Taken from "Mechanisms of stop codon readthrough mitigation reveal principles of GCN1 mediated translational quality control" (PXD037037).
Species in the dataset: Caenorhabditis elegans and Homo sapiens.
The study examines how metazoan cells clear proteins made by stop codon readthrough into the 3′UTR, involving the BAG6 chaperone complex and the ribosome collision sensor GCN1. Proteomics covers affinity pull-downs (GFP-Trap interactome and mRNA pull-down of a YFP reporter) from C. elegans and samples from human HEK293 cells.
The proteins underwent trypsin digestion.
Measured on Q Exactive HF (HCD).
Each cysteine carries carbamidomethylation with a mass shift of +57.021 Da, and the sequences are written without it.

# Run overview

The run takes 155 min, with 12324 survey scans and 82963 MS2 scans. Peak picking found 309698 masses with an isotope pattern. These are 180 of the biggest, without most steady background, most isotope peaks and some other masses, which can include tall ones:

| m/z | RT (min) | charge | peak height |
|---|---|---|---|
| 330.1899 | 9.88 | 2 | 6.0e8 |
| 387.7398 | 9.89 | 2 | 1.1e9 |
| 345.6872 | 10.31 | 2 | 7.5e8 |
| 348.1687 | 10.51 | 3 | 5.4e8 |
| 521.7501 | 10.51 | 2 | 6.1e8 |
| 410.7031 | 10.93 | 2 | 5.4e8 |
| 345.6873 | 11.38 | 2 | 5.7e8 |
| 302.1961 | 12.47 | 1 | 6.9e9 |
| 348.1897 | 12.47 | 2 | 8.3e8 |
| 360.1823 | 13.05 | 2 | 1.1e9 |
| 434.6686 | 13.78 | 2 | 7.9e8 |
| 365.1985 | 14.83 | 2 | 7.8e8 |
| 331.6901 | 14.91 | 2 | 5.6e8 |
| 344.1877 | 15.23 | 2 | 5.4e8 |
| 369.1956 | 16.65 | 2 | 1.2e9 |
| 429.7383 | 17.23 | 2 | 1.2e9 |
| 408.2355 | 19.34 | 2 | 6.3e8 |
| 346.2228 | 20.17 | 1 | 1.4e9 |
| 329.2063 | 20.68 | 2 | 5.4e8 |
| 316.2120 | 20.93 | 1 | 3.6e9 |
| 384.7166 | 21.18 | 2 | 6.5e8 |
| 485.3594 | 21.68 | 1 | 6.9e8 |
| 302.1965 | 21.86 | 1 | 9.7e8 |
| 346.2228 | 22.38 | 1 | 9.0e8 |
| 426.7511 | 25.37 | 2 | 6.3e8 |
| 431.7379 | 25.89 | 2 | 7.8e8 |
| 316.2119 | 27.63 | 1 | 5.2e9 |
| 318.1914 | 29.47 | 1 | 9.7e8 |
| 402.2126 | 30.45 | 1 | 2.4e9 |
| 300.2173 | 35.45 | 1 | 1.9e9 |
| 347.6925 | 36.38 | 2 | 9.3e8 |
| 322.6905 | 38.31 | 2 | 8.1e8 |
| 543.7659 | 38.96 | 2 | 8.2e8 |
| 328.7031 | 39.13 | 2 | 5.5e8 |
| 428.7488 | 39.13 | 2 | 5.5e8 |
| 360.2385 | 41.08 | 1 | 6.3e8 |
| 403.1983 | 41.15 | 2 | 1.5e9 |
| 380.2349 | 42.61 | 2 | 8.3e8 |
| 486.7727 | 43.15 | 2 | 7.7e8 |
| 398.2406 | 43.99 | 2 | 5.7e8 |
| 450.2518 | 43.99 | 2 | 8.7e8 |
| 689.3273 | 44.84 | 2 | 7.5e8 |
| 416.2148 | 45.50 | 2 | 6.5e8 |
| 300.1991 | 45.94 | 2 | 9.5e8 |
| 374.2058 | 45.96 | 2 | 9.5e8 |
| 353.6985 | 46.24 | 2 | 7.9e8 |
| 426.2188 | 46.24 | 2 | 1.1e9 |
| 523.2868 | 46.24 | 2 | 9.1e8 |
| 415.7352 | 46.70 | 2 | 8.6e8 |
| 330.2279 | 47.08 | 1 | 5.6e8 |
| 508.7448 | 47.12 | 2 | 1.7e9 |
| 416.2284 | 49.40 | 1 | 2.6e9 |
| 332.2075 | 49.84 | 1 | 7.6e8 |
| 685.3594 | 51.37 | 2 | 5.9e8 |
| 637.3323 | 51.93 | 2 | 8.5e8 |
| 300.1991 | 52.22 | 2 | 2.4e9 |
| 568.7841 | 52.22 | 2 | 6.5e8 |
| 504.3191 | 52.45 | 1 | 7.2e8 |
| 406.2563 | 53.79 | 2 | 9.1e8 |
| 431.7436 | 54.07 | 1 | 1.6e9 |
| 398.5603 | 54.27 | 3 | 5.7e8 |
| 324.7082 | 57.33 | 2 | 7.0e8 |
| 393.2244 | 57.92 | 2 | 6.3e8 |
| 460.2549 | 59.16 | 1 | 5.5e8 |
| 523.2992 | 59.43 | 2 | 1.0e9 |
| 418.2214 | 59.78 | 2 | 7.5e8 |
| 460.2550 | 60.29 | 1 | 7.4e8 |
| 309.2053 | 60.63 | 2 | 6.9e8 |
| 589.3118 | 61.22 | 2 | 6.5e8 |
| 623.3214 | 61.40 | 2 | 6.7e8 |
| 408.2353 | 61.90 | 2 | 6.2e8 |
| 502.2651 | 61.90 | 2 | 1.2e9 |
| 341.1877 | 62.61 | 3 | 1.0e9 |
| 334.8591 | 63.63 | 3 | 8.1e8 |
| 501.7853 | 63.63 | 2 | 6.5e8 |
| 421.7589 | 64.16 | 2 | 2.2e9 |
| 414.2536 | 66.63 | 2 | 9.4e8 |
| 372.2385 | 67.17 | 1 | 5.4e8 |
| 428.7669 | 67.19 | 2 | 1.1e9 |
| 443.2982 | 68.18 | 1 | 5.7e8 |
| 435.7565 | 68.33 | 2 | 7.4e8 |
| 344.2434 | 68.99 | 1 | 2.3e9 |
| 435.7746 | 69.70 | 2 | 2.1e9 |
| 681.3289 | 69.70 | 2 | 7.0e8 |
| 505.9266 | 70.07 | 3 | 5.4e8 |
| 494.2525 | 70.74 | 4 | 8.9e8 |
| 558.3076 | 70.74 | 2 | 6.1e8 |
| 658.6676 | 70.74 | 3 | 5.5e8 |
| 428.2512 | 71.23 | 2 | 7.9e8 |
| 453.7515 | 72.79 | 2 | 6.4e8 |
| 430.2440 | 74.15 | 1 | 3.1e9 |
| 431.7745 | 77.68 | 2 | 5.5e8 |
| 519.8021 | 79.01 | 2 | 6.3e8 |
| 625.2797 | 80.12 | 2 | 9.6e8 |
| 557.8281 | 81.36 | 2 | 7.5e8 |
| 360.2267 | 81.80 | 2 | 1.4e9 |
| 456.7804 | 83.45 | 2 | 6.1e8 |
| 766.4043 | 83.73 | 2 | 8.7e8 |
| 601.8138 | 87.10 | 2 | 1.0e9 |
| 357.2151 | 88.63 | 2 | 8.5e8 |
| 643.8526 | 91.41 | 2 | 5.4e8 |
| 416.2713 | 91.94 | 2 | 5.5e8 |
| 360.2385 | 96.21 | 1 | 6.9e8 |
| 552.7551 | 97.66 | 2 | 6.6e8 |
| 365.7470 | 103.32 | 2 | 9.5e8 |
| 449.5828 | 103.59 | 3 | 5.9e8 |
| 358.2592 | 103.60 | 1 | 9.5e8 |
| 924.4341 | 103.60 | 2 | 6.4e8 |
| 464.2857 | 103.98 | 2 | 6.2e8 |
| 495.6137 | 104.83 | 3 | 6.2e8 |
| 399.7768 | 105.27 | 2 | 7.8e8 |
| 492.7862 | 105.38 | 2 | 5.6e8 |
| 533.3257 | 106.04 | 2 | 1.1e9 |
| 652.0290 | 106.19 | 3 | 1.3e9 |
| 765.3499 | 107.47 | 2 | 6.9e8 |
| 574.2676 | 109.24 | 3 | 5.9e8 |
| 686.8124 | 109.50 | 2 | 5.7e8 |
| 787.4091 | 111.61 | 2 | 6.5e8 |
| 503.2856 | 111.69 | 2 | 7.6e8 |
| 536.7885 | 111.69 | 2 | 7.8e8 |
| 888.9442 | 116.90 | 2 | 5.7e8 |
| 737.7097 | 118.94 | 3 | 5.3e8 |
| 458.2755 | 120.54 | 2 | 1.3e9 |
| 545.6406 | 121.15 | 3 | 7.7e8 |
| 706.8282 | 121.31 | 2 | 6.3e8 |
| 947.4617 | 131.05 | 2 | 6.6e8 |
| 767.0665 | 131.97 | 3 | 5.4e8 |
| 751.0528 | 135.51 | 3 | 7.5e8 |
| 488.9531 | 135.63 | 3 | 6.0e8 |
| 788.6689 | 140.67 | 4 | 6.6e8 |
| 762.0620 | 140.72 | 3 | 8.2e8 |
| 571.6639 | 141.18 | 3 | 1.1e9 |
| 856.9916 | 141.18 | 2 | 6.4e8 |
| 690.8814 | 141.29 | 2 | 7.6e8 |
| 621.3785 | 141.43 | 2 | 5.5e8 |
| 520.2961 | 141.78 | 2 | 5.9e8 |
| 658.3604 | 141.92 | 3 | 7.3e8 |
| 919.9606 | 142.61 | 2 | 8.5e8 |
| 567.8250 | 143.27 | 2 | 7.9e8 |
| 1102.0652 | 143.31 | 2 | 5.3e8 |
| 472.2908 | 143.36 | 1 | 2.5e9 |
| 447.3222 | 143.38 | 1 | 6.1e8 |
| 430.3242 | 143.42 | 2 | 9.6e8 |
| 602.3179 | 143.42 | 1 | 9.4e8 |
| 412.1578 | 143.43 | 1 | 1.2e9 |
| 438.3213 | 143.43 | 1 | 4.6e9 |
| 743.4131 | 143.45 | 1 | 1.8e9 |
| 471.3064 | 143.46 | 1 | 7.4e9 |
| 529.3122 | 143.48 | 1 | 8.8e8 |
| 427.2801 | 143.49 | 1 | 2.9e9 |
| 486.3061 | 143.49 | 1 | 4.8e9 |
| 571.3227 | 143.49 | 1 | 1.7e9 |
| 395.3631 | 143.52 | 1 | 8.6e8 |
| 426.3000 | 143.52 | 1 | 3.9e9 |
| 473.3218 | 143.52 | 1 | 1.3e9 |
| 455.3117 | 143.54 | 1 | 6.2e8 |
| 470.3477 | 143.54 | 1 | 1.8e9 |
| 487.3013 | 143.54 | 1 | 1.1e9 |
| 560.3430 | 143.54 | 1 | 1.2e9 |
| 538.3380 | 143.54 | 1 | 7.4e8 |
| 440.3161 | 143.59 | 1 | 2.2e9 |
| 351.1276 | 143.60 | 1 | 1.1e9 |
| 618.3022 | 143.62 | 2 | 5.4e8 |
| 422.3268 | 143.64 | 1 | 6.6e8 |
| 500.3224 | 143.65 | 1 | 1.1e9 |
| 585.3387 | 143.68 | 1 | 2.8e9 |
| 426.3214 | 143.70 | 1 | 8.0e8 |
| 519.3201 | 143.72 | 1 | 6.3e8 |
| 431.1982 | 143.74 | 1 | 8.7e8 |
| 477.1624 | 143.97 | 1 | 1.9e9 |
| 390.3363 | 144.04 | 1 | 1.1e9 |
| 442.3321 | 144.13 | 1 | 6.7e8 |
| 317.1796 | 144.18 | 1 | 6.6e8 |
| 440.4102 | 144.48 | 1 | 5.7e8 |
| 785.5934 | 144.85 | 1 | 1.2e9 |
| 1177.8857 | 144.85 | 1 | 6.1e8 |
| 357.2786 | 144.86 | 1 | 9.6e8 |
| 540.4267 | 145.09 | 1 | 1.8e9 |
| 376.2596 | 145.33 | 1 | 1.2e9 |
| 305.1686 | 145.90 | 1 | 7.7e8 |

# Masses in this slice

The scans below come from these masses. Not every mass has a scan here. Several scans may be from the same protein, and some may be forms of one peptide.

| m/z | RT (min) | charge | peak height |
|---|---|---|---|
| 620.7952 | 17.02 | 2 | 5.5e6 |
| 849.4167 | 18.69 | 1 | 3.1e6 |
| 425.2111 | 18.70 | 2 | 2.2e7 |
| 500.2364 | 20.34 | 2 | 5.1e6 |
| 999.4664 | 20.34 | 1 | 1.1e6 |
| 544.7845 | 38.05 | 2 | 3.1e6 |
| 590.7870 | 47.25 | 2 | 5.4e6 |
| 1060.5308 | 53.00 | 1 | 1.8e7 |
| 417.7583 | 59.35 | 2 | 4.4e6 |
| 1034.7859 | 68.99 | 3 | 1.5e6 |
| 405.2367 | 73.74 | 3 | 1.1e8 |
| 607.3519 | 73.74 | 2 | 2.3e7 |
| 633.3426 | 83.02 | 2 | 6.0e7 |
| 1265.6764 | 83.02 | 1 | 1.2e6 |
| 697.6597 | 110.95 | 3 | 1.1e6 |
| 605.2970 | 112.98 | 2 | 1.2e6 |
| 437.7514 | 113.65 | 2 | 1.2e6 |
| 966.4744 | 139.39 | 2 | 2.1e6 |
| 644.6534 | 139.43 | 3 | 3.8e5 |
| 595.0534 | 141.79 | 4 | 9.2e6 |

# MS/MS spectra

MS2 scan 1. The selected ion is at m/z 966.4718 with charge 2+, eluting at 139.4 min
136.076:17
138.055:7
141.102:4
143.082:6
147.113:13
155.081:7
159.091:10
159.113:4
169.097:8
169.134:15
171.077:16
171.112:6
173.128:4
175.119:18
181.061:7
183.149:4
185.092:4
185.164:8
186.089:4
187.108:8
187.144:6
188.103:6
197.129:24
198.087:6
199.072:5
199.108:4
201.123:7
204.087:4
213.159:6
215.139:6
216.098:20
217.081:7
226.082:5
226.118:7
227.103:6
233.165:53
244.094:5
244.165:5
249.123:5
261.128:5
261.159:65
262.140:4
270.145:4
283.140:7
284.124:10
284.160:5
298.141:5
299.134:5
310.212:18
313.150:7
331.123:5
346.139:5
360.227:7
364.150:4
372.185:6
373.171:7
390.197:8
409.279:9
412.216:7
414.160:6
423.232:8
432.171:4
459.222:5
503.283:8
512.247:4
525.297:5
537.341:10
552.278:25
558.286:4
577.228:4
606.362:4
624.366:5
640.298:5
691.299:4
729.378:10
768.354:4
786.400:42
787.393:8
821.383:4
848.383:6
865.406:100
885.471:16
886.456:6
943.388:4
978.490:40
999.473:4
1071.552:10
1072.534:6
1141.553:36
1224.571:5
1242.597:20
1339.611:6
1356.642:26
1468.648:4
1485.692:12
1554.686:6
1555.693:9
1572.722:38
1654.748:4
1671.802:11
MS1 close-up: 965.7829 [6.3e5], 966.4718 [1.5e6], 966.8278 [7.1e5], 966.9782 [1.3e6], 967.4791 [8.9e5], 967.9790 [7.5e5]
Interpretation: FLVSENTYLPTDETFR
Confidence: 99%
Also possible: nothing close
Protein: Sodium/hydrogen exchanger (nhx-4, G5EDU2)
Identified fragments: {"175.12": "y1", "423.23": "y3", "552.28": "y4", "768.35": "y6", "865.41": "y7", "978.49": "y8", "1141.55": "y9", "1242.60": "y10", "1356.64": "y11", "1485.69": "y12", "1572.72": "y13", "1671.80": "y14", "261.16": "b2", "360.23": "b3", "848.38": "y7-NH3", "1339.61": "y11-NH3", "1468.65": "y12-NH3", "1555.69": "y13-NH3", "1654.75": "y14-NH3", "558.29": "b5-H2O", "233.17": "a2", "159.11": "internal VS-CO", "169.10": "internal VS-H2O", "171.11": "internal PT-CO", "185.16": "internal LV-CO", "187.11": "internal VS", "188.10": "internal NT-CO", "198.09": "internal NT-H2O", "199.07": "internal SE-H2O", "199.11": "internal PT", "213.16": "internal LV", "216.10": "internal NT", "217.08": "internal SE", "226.08": "internal EN-H2O", "244.09": "internal EN", "249.12": "internal TF", "331.12": "internal SEN", "432.17": "internal SENT", "136.08": "immonium Y"}

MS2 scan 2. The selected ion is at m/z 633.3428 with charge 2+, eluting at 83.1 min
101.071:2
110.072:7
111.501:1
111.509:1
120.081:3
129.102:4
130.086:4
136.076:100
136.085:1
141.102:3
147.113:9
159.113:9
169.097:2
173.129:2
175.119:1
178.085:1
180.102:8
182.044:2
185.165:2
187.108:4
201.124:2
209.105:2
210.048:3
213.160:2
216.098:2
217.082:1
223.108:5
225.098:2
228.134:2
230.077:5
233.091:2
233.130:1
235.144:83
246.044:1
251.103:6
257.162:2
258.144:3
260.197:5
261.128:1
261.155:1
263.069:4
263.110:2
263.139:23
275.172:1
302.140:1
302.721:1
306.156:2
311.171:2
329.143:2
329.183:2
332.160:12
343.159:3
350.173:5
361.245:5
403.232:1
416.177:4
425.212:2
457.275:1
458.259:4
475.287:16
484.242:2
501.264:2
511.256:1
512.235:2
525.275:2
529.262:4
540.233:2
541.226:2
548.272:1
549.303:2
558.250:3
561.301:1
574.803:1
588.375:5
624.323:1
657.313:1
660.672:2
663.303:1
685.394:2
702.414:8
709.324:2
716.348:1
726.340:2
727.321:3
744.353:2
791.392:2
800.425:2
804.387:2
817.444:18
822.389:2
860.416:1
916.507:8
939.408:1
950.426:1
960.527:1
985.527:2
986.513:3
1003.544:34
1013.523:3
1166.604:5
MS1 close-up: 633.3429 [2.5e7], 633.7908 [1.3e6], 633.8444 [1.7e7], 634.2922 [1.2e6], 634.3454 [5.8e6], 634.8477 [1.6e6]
Interpretation: VYSVDNINTIK
Confidence: 99%
Also possible: nothing close
Protein: CUB_2 domain-containing protein (CELE_F54E2.1, Q9TXK1)
Identified fragments: {"147.11": "y1", "260.20": "y2", "361.25": "y3", "475.29": "y4", "588.38": "y5", "702.41": "y6", "817.44": "y7", "916.51": "y8", "1003.54": "y9", "1166.60": "y10", "263.14": "b2", "350.17": "b3", "791.39": "b7", "129.10": "y1-H2O", "130.09": "y1-NH3", "457.28": "y4-H2O", "458.26": "y4-NH3", "685.39": "y6-NH3", "985.53": "y9-H2O", "986.51": "y9-NH3", "574.80": "y10-H2O++", "332.16": "b3-H2O", "235.14": "a2", "159.11": "internal SV-CO", "169.10": "internal SV-H2O", "187.11": "internal SV", "216.10": "internal NT", "223.11": "internal YS-CO", "228.13": "internal NI", "230.08": "internal DN", "233.09": "internal YS-H2O", "251.10": "internal YS", "311.17": "internal INT-H2O", "329.14": "internal VDN", "329.18": "internal INT", "343.16": "internal DNI", "416.18": "internal SVDN", "136.08": "immonium Y"}

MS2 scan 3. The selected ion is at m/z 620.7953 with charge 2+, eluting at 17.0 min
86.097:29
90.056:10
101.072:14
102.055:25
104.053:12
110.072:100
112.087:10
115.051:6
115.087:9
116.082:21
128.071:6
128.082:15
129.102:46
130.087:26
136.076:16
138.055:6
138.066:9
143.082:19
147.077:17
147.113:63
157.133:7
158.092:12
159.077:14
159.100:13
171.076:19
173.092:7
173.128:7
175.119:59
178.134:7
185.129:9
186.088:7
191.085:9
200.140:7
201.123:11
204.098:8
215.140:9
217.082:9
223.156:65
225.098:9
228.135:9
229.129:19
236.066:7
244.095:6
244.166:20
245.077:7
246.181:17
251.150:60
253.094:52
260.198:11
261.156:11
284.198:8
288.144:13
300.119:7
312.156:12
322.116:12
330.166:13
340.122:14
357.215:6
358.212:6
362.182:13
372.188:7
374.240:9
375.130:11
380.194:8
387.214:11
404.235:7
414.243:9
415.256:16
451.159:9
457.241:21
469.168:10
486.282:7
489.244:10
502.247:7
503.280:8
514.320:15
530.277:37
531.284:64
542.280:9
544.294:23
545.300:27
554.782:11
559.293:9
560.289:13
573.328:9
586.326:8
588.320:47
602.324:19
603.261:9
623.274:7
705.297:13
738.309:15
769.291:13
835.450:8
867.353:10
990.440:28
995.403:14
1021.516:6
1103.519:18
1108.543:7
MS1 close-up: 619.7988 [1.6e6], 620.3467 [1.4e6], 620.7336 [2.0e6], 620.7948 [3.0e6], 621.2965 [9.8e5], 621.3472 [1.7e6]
Interpretation: HLEENDEQVK
Confidence: 99%
Also possible: nothing close
Protein: Amino acid transporter (glt-4, A0A7R9SUN6)
Identified fragments: {"147.11": "y1", "246.18": "y2", "374.24": "y3", "503.28": "y4", "990.44": "y8", "1103.52": "y9", "251.15": "b2", "380.19": "b3", "623.27": "b5", "738.31": "b6", "867.35": "b7", "995.40": "b8", "129.10": "y1-H2O", "130.09": "y1-NH3", "357.22": "y3-NH3", "362.18": "b3-H2O", "223.16": "a2", "86.10": "immonium L/I", "101.07": "immonium Q", "102.06": "immonium E", "110.07": "immonium H"}

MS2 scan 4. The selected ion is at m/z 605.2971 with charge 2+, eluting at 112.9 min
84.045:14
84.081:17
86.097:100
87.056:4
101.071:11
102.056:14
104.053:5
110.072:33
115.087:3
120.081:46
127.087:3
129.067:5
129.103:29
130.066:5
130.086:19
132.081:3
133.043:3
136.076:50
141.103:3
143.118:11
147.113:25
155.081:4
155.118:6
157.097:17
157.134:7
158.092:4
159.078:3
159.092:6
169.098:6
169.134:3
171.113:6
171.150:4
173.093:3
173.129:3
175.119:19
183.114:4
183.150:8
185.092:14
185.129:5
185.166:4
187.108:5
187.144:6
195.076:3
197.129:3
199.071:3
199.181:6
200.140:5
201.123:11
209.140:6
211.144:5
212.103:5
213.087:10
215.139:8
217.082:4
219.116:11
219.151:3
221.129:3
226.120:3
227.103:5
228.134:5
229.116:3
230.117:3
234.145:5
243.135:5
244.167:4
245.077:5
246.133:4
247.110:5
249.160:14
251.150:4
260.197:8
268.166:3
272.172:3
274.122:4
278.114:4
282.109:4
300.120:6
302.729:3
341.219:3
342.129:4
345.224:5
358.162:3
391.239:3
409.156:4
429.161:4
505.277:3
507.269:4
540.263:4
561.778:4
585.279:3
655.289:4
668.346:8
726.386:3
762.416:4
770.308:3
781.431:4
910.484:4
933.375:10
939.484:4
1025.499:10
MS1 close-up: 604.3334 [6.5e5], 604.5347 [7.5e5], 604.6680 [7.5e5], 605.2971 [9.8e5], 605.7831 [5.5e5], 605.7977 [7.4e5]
Interpretation: SPDEIYNMLK
Confidence: 99%
Also possible: nothing close
Protein: Choline/carnitine acyltransferase domain-containing protein (CELE_T20B3.1, Q9XUN8)
Identified fragments: {"147.11": "y1", "260.20": "y2", "391.24": "y3", "505.28": "y4", "668.35": "y5", "781.43": "y6", "910.48": "y7", "1025.50": "y8", "561.78": "y9++", "185.09": "b2", "300.12": "b3", "429.16": "b4", "129.10": "y1-H2O", "130.09": "y1-NH3", "282.11": "b3-H2O", "933.38": "b8-NH3", "157.10": "a2", "342.13": "internal PDE", "358.16": "internal DEI", "409.16": "internal YNM", "84.05": "immonium E-H2O", "84.08": "immonium K-NH3", "86.10": "immonium L/I", "87.06": "immonium N", "102.06": "immonium E", "104.05": "immonium M", "136.08": "immonium Y"}

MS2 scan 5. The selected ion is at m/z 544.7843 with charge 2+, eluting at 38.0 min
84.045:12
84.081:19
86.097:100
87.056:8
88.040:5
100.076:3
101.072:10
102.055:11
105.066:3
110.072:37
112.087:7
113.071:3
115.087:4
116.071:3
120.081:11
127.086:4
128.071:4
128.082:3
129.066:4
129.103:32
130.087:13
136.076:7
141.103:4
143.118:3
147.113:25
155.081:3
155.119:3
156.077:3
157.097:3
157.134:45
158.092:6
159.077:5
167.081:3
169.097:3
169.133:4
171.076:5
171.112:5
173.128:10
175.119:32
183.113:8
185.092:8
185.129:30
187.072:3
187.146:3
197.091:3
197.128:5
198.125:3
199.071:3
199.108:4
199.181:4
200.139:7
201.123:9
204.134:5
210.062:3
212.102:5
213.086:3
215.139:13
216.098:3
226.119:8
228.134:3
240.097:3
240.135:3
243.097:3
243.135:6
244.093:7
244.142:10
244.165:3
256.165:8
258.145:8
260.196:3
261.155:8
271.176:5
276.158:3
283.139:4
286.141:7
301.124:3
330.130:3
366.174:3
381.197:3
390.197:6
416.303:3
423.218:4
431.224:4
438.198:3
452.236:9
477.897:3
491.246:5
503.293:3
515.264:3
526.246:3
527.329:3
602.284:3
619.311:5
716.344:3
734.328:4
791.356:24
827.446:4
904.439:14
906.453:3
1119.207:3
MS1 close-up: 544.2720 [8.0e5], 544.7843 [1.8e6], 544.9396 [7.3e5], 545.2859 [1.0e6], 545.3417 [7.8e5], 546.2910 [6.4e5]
Interpretation: ALLGDQTNEK
Confidence: 99%
Also possible: nothing close
Protein: Choline/carnitine acyltransferase domain-containing protein (CELE_T20B3.1, Q9XUN8)
Identified fragments: {"147.11": "y1", "276.16": "y2", "390.20": "y3", "491.25": "y4", "619.31": "y5", "734.33": "y6", "791.36": "y7", "904.44": "y8", "185.13": "b2", "129.10": "y1-H2O", "130.09": "y1-NH3", "258.15": "y2-H2O", "602.28": "y5-NH3", "157.13": "a2", "286.14": "internal LGD", "84.05": "immonium E-H2O", "84.08": "immonium K-NH3", "86.10": "immonium L/I", "87.06": "immonium N", "88.04": "immonium D", "101.07": "immonium Q", "102.06": "immonium E"}

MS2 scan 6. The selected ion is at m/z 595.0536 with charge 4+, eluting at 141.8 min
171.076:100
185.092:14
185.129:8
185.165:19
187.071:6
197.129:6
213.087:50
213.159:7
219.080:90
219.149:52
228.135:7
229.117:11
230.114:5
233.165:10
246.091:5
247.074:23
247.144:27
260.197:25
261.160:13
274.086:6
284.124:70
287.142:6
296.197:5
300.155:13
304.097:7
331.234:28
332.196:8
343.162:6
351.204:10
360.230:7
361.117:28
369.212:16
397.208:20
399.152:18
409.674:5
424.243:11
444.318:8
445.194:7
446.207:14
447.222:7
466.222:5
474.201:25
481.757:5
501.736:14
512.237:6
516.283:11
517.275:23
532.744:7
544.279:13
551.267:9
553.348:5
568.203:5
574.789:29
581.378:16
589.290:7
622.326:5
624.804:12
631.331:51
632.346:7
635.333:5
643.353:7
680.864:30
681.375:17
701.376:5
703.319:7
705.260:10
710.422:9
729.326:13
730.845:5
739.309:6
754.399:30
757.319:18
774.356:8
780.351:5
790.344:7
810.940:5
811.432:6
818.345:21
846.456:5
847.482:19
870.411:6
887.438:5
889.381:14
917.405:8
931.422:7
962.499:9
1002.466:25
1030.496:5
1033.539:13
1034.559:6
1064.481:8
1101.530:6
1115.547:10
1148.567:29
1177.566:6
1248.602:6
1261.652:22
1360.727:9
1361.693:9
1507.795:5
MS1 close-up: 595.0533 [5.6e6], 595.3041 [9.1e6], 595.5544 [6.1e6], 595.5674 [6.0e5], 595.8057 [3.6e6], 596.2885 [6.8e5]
Interpretation: none found

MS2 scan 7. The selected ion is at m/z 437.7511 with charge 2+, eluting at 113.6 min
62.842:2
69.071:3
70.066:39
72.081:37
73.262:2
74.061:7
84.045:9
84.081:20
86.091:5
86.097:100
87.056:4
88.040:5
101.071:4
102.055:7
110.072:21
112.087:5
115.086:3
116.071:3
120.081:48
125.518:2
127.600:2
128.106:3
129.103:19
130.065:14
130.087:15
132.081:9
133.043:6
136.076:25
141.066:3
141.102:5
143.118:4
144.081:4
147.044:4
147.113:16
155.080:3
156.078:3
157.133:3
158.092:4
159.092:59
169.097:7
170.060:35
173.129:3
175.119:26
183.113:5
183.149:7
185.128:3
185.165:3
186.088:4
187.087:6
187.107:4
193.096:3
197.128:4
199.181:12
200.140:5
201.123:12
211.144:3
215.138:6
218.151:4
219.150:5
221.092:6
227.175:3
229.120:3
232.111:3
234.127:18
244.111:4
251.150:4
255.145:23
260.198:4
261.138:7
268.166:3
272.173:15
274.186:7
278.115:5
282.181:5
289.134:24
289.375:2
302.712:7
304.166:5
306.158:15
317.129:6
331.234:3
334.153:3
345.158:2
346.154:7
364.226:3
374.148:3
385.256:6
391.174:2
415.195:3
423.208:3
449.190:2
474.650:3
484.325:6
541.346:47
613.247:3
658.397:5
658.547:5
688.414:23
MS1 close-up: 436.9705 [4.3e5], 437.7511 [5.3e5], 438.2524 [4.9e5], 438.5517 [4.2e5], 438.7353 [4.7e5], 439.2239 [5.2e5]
Interpretation: WFGVIPR
Confidence: 99%
Also possible: nothing close
Protein: Cleft lip and palate transmembrane protein 1 homolog (CELE_R166.2, Q22003)
Identified fragments: {"175.12": "y1", "272.17": "y2", "385.26": "y3", "484.33": "y4", "541.35": "y5", "688.41": "y6", "334.15": "b2", "391.17": "b3", "158.09": "y1-NH3", "255.15": "y2-NH3", "306.16": "a2", "183.15": "internal IP-CO", "211.14": "internal IP", "304.17": "internal FGV", "70.07": "immonium P", "72.08": "immonium V", "86.10": "immonium L/I", "112.09": "immonium R-NH3", "120.08": "immonium F", "159.09": "immonium W"}

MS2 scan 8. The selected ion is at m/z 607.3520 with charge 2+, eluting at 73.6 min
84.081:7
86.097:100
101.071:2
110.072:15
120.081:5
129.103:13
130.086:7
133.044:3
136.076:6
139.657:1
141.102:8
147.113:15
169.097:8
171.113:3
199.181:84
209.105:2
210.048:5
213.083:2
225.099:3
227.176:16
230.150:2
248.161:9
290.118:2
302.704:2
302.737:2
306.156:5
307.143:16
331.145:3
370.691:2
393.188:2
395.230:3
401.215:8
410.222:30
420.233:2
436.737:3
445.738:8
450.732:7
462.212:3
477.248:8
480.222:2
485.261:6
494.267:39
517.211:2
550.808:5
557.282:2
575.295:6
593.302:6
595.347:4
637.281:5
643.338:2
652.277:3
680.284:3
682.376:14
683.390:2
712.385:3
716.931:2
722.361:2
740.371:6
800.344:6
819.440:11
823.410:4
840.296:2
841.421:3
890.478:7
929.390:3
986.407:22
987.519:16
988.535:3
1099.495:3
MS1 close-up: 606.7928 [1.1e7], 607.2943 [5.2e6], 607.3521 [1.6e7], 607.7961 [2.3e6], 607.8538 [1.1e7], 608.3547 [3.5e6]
Interpretation: ILPAHSSLFTK
Confidence: 99%
Also possible: nothing close
Protein: CUB_2 domain-containing protein (CELE_F54E2.1, Q9TXK1)
Identified fragments: {"147.11": "y1", "248.16": "y2", "395.23": "y3", "595.35": "y5", "682.38": "y6", "819.44": "y7", "410.22": "y7++", "890.48": "y8", "445.74": "y8++", "987.52": "y9", "494.27": "y9++", "550.81": "y10++", "227.18": "b2", "129.10": "y1-H2O", "130.09": "y1-NH3", "230.15": "y2-H2O", "401.22": "y7-H2O++", "436.74": "y8-H2O++", "485.26": "y9-H2O++", "199.18": "a2", "141.10": "internal PA-CO", "169.10": "internal PA", "209.11": "internal AH", "225.10": "internal HS", "306.16": "internal PAH", "393.19": "internal PAHS", "480.22": "internal PAHSS", "593.30": "internal PAHSSL", "84.08": "immonium K-NH3", "86.10": "immonium L/I", "110.07": "immonium H", "120.08": "immonium F"}
Another precursor seems to contribute: IIGEYCGLCK (2+, m/z 606.79): y2 307.14, y4 477.25, y5 637.28, y6 800.34, y7 929.39, y8 986.41, y9 1099.50

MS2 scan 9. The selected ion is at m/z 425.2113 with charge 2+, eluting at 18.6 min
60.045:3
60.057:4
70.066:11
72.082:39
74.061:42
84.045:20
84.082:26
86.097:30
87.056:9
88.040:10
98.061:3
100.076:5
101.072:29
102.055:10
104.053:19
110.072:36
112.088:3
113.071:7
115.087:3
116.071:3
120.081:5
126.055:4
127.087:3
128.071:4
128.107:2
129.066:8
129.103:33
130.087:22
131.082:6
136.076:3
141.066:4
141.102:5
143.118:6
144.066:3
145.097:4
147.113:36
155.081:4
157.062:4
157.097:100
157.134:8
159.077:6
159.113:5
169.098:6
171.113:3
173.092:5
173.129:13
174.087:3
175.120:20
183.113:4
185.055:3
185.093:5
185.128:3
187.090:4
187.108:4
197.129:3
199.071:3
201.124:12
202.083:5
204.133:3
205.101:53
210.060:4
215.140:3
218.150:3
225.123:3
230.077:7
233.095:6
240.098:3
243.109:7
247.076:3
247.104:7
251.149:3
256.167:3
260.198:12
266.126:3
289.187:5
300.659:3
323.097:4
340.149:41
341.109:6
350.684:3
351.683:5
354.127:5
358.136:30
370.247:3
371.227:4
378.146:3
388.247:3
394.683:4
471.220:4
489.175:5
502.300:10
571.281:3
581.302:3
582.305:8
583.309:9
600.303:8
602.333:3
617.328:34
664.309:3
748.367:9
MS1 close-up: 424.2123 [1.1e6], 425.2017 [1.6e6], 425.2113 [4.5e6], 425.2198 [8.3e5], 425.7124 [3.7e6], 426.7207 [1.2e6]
Interpretation: TMDNQIK
Confidence: 95%
Also possible: nothing close
Protein: CUB_2 domain-containing protein (CELE_F54E2.1, Q9TXK1)
Identified fragments: {"147.11": "y1", "260.20": "y2", "502.30": "y4", "617.33": "y5", "748.37": "y6", "233.10": "b2", "129.10": "y1-H2O", "130.09": "y1-NH3", "370.25": "y3-H2O", "371.23": "y3-NH3", "600.30": "y5-NH3", "74.06": "a1", "205.10": "a2", "358.14": "internal DNQ", "471.22": "internal DNQI", "489.18": "internal MDNQ", "84.05": "immonium Q-NH3", "84.08": "immonium K-NH3", "86.10": "immonium L/I", "87.06": "immonium N", "88.04": "immonium D", "101.07": "immonium Q", "104.05": "immonium M"}

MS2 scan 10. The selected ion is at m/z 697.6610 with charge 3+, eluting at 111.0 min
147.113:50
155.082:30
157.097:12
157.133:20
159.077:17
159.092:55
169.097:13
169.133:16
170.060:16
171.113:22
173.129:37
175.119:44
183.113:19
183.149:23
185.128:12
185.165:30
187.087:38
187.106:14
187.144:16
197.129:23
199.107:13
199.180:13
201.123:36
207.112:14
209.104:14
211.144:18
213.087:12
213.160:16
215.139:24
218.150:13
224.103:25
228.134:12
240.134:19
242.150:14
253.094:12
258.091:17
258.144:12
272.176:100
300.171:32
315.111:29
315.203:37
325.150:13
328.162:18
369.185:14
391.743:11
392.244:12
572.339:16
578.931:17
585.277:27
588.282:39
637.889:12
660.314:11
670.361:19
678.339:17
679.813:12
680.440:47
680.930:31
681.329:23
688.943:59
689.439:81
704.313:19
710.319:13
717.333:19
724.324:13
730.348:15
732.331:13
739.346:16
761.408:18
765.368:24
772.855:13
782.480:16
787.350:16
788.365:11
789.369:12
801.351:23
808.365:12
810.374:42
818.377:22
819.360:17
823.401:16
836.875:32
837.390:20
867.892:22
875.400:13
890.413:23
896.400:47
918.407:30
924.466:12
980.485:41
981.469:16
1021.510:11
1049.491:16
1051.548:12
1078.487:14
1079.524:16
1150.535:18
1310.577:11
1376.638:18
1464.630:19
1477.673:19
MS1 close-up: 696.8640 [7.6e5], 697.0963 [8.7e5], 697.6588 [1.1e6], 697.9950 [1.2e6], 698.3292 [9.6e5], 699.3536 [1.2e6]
Interpretation: LWGPCTGTETIRFEDHAT
Confidence: 90%
Also possible: nothing close
Protein: Calcineurin-like phosphoesterase domain-containing protein (C41G11.1, Q3Y403)
Identified fragments: {"328.16": "y3", "875.40": "y7", "660.31": "y11++", "1376.64": "y12", "1477.67": "y13", "739.35": "y13++", "819.36": "y14++", "867.89": "y15++", "578.93": "y15+++", "896.40": "y16++", "300.17": "b2", "679.81": "y12-H2O++", "730.35": "y13-H2O++", "272.18": "a2", "159.09": "immonium W"}

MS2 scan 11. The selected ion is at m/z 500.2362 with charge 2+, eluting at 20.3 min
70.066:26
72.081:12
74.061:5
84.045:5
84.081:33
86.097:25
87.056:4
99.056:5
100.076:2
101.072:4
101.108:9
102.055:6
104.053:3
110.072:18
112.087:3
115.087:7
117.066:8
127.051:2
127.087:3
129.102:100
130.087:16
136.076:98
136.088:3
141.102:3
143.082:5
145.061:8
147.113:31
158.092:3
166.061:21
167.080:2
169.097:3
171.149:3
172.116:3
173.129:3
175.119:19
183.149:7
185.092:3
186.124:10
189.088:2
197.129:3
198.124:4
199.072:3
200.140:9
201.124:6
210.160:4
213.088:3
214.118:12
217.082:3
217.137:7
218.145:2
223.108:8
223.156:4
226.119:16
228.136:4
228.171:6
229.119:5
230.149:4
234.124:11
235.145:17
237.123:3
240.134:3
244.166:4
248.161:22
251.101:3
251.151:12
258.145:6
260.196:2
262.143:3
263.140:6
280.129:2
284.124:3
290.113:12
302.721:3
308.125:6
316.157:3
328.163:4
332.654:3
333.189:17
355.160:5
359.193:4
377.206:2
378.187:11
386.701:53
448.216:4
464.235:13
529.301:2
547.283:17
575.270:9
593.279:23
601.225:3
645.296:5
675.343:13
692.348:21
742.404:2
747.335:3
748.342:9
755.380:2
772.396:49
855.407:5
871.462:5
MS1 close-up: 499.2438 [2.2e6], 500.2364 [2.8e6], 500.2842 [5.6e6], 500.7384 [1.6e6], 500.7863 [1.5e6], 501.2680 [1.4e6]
Interpretation: GSYVESETK
Confidence: 99%
Also possible: nothing close
Protein: Cleft lip and palate transmembrane protein 1 homolog (CELE_R166.2, Q22003)
Identified fragments: {"147.11": "y1", "248.16": "y2", "377.21": "y3", "464.24": "y4", "593.28": "y5", "692.35": "y6", "855.41": "y7", "145.06": "b2", "308.13": "b3", "129.10": "y1-H2O", "130.09": "y1-NH3", "230.15": "y2-H2O", "359.19": "y3-H2O", "575.27": "y5-H2O", "127.05": "b2-H2O", "290.11": "b3-H2O", "117.07": "a2", "280.13": "a3", "72.08": "immonium V", "74.06": "immonium T", "84.05": "immonium E-H2O", "84.08": "immonium K-NH3", "101.11": "immonium K", "102.06": "immonium E", "136.08": "immonium Y"}

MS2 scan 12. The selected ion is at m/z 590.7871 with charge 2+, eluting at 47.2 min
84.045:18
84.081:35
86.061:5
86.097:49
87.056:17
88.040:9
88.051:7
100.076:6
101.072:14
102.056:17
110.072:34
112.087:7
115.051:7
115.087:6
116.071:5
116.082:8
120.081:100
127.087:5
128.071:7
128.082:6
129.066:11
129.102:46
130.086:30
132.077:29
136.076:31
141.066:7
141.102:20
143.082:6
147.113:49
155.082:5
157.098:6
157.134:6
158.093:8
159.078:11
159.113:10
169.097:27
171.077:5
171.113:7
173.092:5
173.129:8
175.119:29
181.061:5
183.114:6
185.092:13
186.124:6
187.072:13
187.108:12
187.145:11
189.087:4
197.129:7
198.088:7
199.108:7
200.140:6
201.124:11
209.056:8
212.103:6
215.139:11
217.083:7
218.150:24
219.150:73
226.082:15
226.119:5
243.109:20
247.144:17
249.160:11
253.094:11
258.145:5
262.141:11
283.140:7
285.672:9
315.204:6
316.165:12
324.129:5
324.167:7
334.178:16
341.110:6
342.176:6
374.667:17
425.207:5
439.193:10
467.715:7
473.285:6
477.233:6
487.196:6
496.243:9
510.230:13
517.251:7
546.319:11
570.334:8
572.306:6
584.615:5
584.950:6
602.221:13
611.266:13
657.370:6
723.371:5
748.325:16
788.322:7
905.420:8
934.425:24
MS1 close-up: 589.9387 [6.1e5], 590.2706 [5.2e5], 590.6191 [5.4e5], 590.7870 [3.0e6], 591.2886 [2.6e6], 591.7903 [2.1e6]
Interpretation: FVSVHDAYDK
Confidence: 99%
Also possible: nothing close
Protein: Purine nucleoside phosphorylase (pnp-1, U4PSA1)
Identified fragments: {"147.11": "y1", "262.14": "y2", "425.21": "y3", "496.24": "y4", "611.27": "y5", "748.33": "y6", "374.67": "y6++", "934.43": "y8", "467.72": "y8++", "517.25": "y9++", "247.14": "b2", "334.18": "b3", "129.10": "y1-H2O", "130.09": "y1-NH3", "316.17": "b3-H2O", "219.15": "a2", "324.13": "internal HDA", "324.17": "internal SVH", "439.19": "internal SVHD", "487.20": "internal HDAY", "84.08": "immonium K-NH3", "88.04": "immonium D", "110.07": "immonium H", "120.08": "immonium F", "136.08": "immonium Y"}

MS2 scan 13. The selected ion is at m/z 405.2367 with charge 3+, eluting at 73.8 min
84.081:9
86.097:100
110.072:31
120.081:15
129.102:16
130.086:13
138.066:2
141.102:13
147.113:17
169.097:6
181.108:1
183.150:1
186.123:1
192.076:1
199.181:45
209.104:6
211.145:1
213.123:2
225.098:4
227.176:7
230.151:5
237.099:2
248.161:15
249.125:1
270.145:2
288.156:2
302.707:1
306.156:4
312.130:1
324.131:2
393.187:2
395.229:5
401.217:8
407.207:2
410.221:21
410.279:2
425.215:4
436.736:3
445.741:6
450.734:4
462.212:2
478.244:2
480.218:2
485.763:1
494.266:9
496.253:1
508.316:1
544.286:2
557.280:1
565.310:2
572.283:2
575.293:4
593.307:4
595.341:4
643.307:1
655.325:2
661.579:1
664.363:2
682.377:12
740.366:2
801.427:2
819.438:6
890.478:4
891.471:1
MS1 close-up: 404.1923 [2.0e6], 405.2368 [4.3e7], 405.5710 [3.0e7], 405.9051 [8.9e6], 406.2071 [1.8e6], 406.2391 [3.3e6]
Same neutral mass as scan 8, in a different charge state and at about the same time. Shared peaks include scan 8's y3, y5, y6, y7, y7++, y8, y8++ and y9++.
Interpretation: ILPAHSSLFTK
Confidence: 99%
Also possible: nothing close
Protein: CUB_2 domain-containing protein (CELE_F54E2.1, Q9TXK1)
Identified fragments: {"147.11": "y1", "248.16": "y2", "395.23": "y3", "508.32": "y4", "595.34": "y5", "682.38": "y6", "819.44": "y7", "410.22": "y7++", "890.48": "y8", "445.74": "y8++", "494.27": "y9++", "227.18": "b2", "129.10": "y1-H2O", "130.09": "y1-NH3", "230.15": "y2-H2O", "664.36": "y6-H2O", "801.43": "y7-H2O", "401.22": "y7-H2O++", "436.74": "y8-H2O++", "199.18": "a2", "141.10": "internal PA-CO", "169.10": "internal PA", "181.11": "internal AH-CO", "183.15": "internal LP-CO", "209.10": "internal AH", "211.15": "internal LP", "225.10": "internal HS", "249.13": "internal FT", "270.15": "internal SSL-H2O", "288.16": "internal SSL", "306.16": "internal PAH", "312.13": "internal HSS", "393.19": "internal PAHS", "425.22": "internal HSSL", "480.22": "internal PAHSS", "593.31": "internal PAHSSL", "84.08": "immonium K-NH3", "86.10": "immonium L/I", "110.07": "immonium H", "120.08": "immonium F"}

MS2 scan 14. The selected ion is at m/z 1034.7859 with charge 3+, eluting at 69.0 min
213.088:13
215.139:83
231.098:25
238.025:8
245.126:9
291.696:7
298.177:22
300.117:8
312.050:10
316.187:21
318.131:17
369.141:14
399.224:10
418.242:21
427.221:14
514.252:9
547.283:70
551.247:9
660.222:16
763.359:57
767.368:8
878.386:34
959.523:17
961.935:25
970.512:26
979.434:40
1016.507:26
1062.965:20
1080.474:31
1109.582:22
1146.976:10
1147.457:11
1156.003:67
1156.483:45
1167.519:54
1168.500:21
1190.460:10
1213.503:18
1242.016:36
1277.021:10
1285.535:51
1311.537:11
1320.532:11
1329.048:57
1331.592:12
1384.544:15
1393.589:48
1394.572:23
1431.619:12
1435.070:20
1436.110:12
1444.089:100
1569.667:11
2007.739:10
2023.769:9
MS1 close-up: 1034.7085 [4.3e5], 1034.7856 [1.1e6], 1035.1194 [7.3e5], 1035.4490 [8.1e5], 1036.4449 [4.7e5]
Interpretation: TLTESSGDGESDRYATTYSTTDTDEGVSR picked at isotope +1
Confidence: 99%
Also possible: nothing close
Protein: SWI/SNF chromatin-remodeling accessory subunit 1 (ham-3, Q09646)
Identified fragments: {"418.24": "y4", "547.28": "y5", "763.36": "y7", "878.39": "y8", "979.43": "y9", "1080.47": "y10", "1167.52": "y11", "1431.62": "y13", "961.94": "y17++", "1062.97": "y19++", "1156.00": "y21++", "1213.50": "y22++", "1242.02": "y23++", "1285.54": "y24++", "1329.05": "y25++", "1393.59": "y26++", "1444.09": "y27++", "215.14": "b2", "316.19": "b3", "1569.67": "b15", "245.13": "y2-NH3", "1146.98": "y21-H2O++", "1277.02": "y24-NH3++", "1320.53": "y25-NH3++", "1435.07": "y27-H2O++", "298.18": "b3-H2O", "427.22": "b4-H2O", "514.25": "b5-H2O", "213.09": "internal TE-H2O", "231.10": "internal TE", "300.12": "internal TES-H2O", "318.13": "internal TES"}

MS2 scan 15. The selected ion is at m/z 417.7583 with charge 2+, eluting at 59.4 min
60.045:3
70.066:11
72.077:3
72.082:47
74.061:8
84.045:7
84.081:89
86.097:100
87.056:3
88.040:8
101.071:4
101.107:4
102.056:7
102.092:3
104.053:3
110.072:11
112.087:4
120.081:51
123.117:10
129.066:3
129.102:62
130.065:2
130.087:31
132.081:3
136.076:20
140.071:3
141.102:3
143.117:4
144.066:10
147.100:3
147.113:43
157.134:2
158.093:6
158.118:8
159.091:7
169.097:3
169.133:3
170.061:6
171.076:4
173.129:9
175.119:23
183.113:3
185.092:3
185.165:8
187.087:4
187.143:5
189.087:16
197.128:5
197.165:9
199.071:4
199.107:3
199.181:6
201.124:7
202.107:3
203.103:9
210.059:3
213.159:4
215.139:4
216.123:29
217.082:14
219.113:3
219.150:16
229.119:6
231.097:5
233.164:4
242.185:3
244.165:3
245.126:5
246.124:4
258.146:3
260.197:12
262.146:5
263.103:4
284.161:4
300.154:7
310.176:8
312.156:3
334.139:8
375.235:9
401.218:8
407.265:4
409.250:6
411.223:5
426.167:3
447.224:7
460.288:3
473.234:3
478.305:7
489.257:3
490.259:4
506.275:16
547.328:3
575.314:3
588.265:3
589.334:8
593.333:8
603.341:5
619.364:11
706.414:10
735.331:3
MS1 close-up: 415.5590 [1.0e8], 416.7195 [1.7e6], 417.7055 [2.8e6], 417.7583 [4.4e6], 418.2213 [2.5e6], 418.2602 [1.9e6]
Interpretation: KLDAFLK
Confidence: 99%
Also possible: nothing close
Protein: Nucleolar protein dao-5 (dao-5, Q9XVS4)
Identified fragments: {"147.11": "y1", "260.20": "y2", "407.27": "y3", "478.31": "y4", "593.33": "y5", "706.41": "y6", "242.19": "b2", "575.31": "b5", "129.10": "y1-H2O", "130.09": "y1-NH3", "411.22": "b4-NH3", "101.11": "a1", "547.33": "a5", "409.25": "precursor-NH3++", "300.15": "internal LDA", "334.14": "internal DAF", "447.22": "internal LDAF", "84.08": "immonium K-NH3", "86.10": "immonium L/I", "88.04": "immonium D", "120.08": "immonium F"}

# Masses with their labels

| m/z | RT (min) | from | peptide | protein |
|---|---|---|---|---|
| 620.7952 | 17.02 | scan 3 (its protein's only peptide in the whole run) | HLEENDEQVK | glt-4 (rests on one peptide) |
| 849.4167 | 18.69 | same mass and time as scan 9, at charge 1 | TMDNQIK | CUB_2 domain-containing protein (Q9TXK1) |
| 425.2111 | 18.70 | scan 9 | TMDNQIK | CUB_2 domain-containing protein (Q9TXK1) |
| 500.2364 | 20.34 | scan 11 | GSYVESETK | Cleft lip and palate transmembrane protein 1 homolog (Q22003) |
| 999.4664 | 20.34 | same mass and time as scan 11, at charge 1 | GSYVESETK | Cleft lip and palate transmembrane protein 1 homolog (Q22003) |
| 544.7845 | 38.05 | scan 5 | ALLGDQTNEK | Choline/carnitine acyltransferase domain-containing protein (Q9XUN8) |
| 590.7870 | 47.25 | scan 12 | FVSVHDAYDK | pnp-1 |
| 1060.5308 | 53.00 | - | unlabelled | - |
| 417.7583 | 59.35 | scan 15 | KLDAFLK | dao-5 |
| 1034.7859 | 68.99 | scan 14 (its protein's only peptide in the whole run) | TLTESSGDGESDRYATTYSTTDTDEGVSR picked at isotope +1 | ham-3 (rests on one peptide) |
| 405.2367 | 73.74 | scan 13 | ILPAHSSLFTK | CUB_2 domain-containing protein (Q9TXK1) |
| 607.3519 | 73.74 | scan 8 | ILPAHSSLFTK | CUB_2 domain-containing protein (Q9TXK1) |
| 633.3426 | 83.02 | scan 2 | VYSVDNINTIK | CUB_2 domain-containing protein (Q9TXK1) |
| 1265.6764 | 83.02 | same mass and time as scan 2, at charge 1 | VYSVDNINTIK | CUB_2 domain-containing protein (Q9TXK1) |
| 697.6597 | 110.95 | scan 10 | LWGPCTGTETIRFEDHAT | C41G11.1 |
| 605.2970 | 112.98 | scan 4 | SPDEIYNMLK | Choline/carnitine acyltransferase domain-containing protein (Q9XUN8) |
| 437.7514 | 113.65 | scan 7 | WFGVIPR | Cleft lip and palate transmembrane protein 1 homolog (Q22003) |
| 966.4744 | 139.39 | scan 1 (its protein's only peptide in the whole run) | FLVSENTYLPTDETFR | nhx-4 (rests on one peptide) |
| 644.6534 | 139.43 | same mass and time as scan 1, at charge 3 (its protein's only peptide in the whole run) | FLVSENTYLPTDETFR | nhx-4 (rests on one peptide) |
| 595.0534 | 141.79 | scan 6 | unlabelled | - |

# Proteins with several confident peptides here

- Scans 2, 8, 9 and 13: 3 peptides of CUB_2 domain-containing protein (CELE_F54E2.1, Q9TXK1). These scans cover residues 62-68, 127-137 and 157-167 of its 391 residues.
- Scans 4 and 5: 2 peptides of Choline/carnitine acyltransferase domain-containing protein (CELE_T20B3.1, Q9XUN8). These scans cover residues 201-210 and 452-461 of its 608 residues.
- Scans 7 and 11: 2 peptides of Cleft lip and palate transmembrane protein 1 homolog (CELE_R166.2, Q22003). These scans cover residues 423-429 and 436-444 of its 618 residues.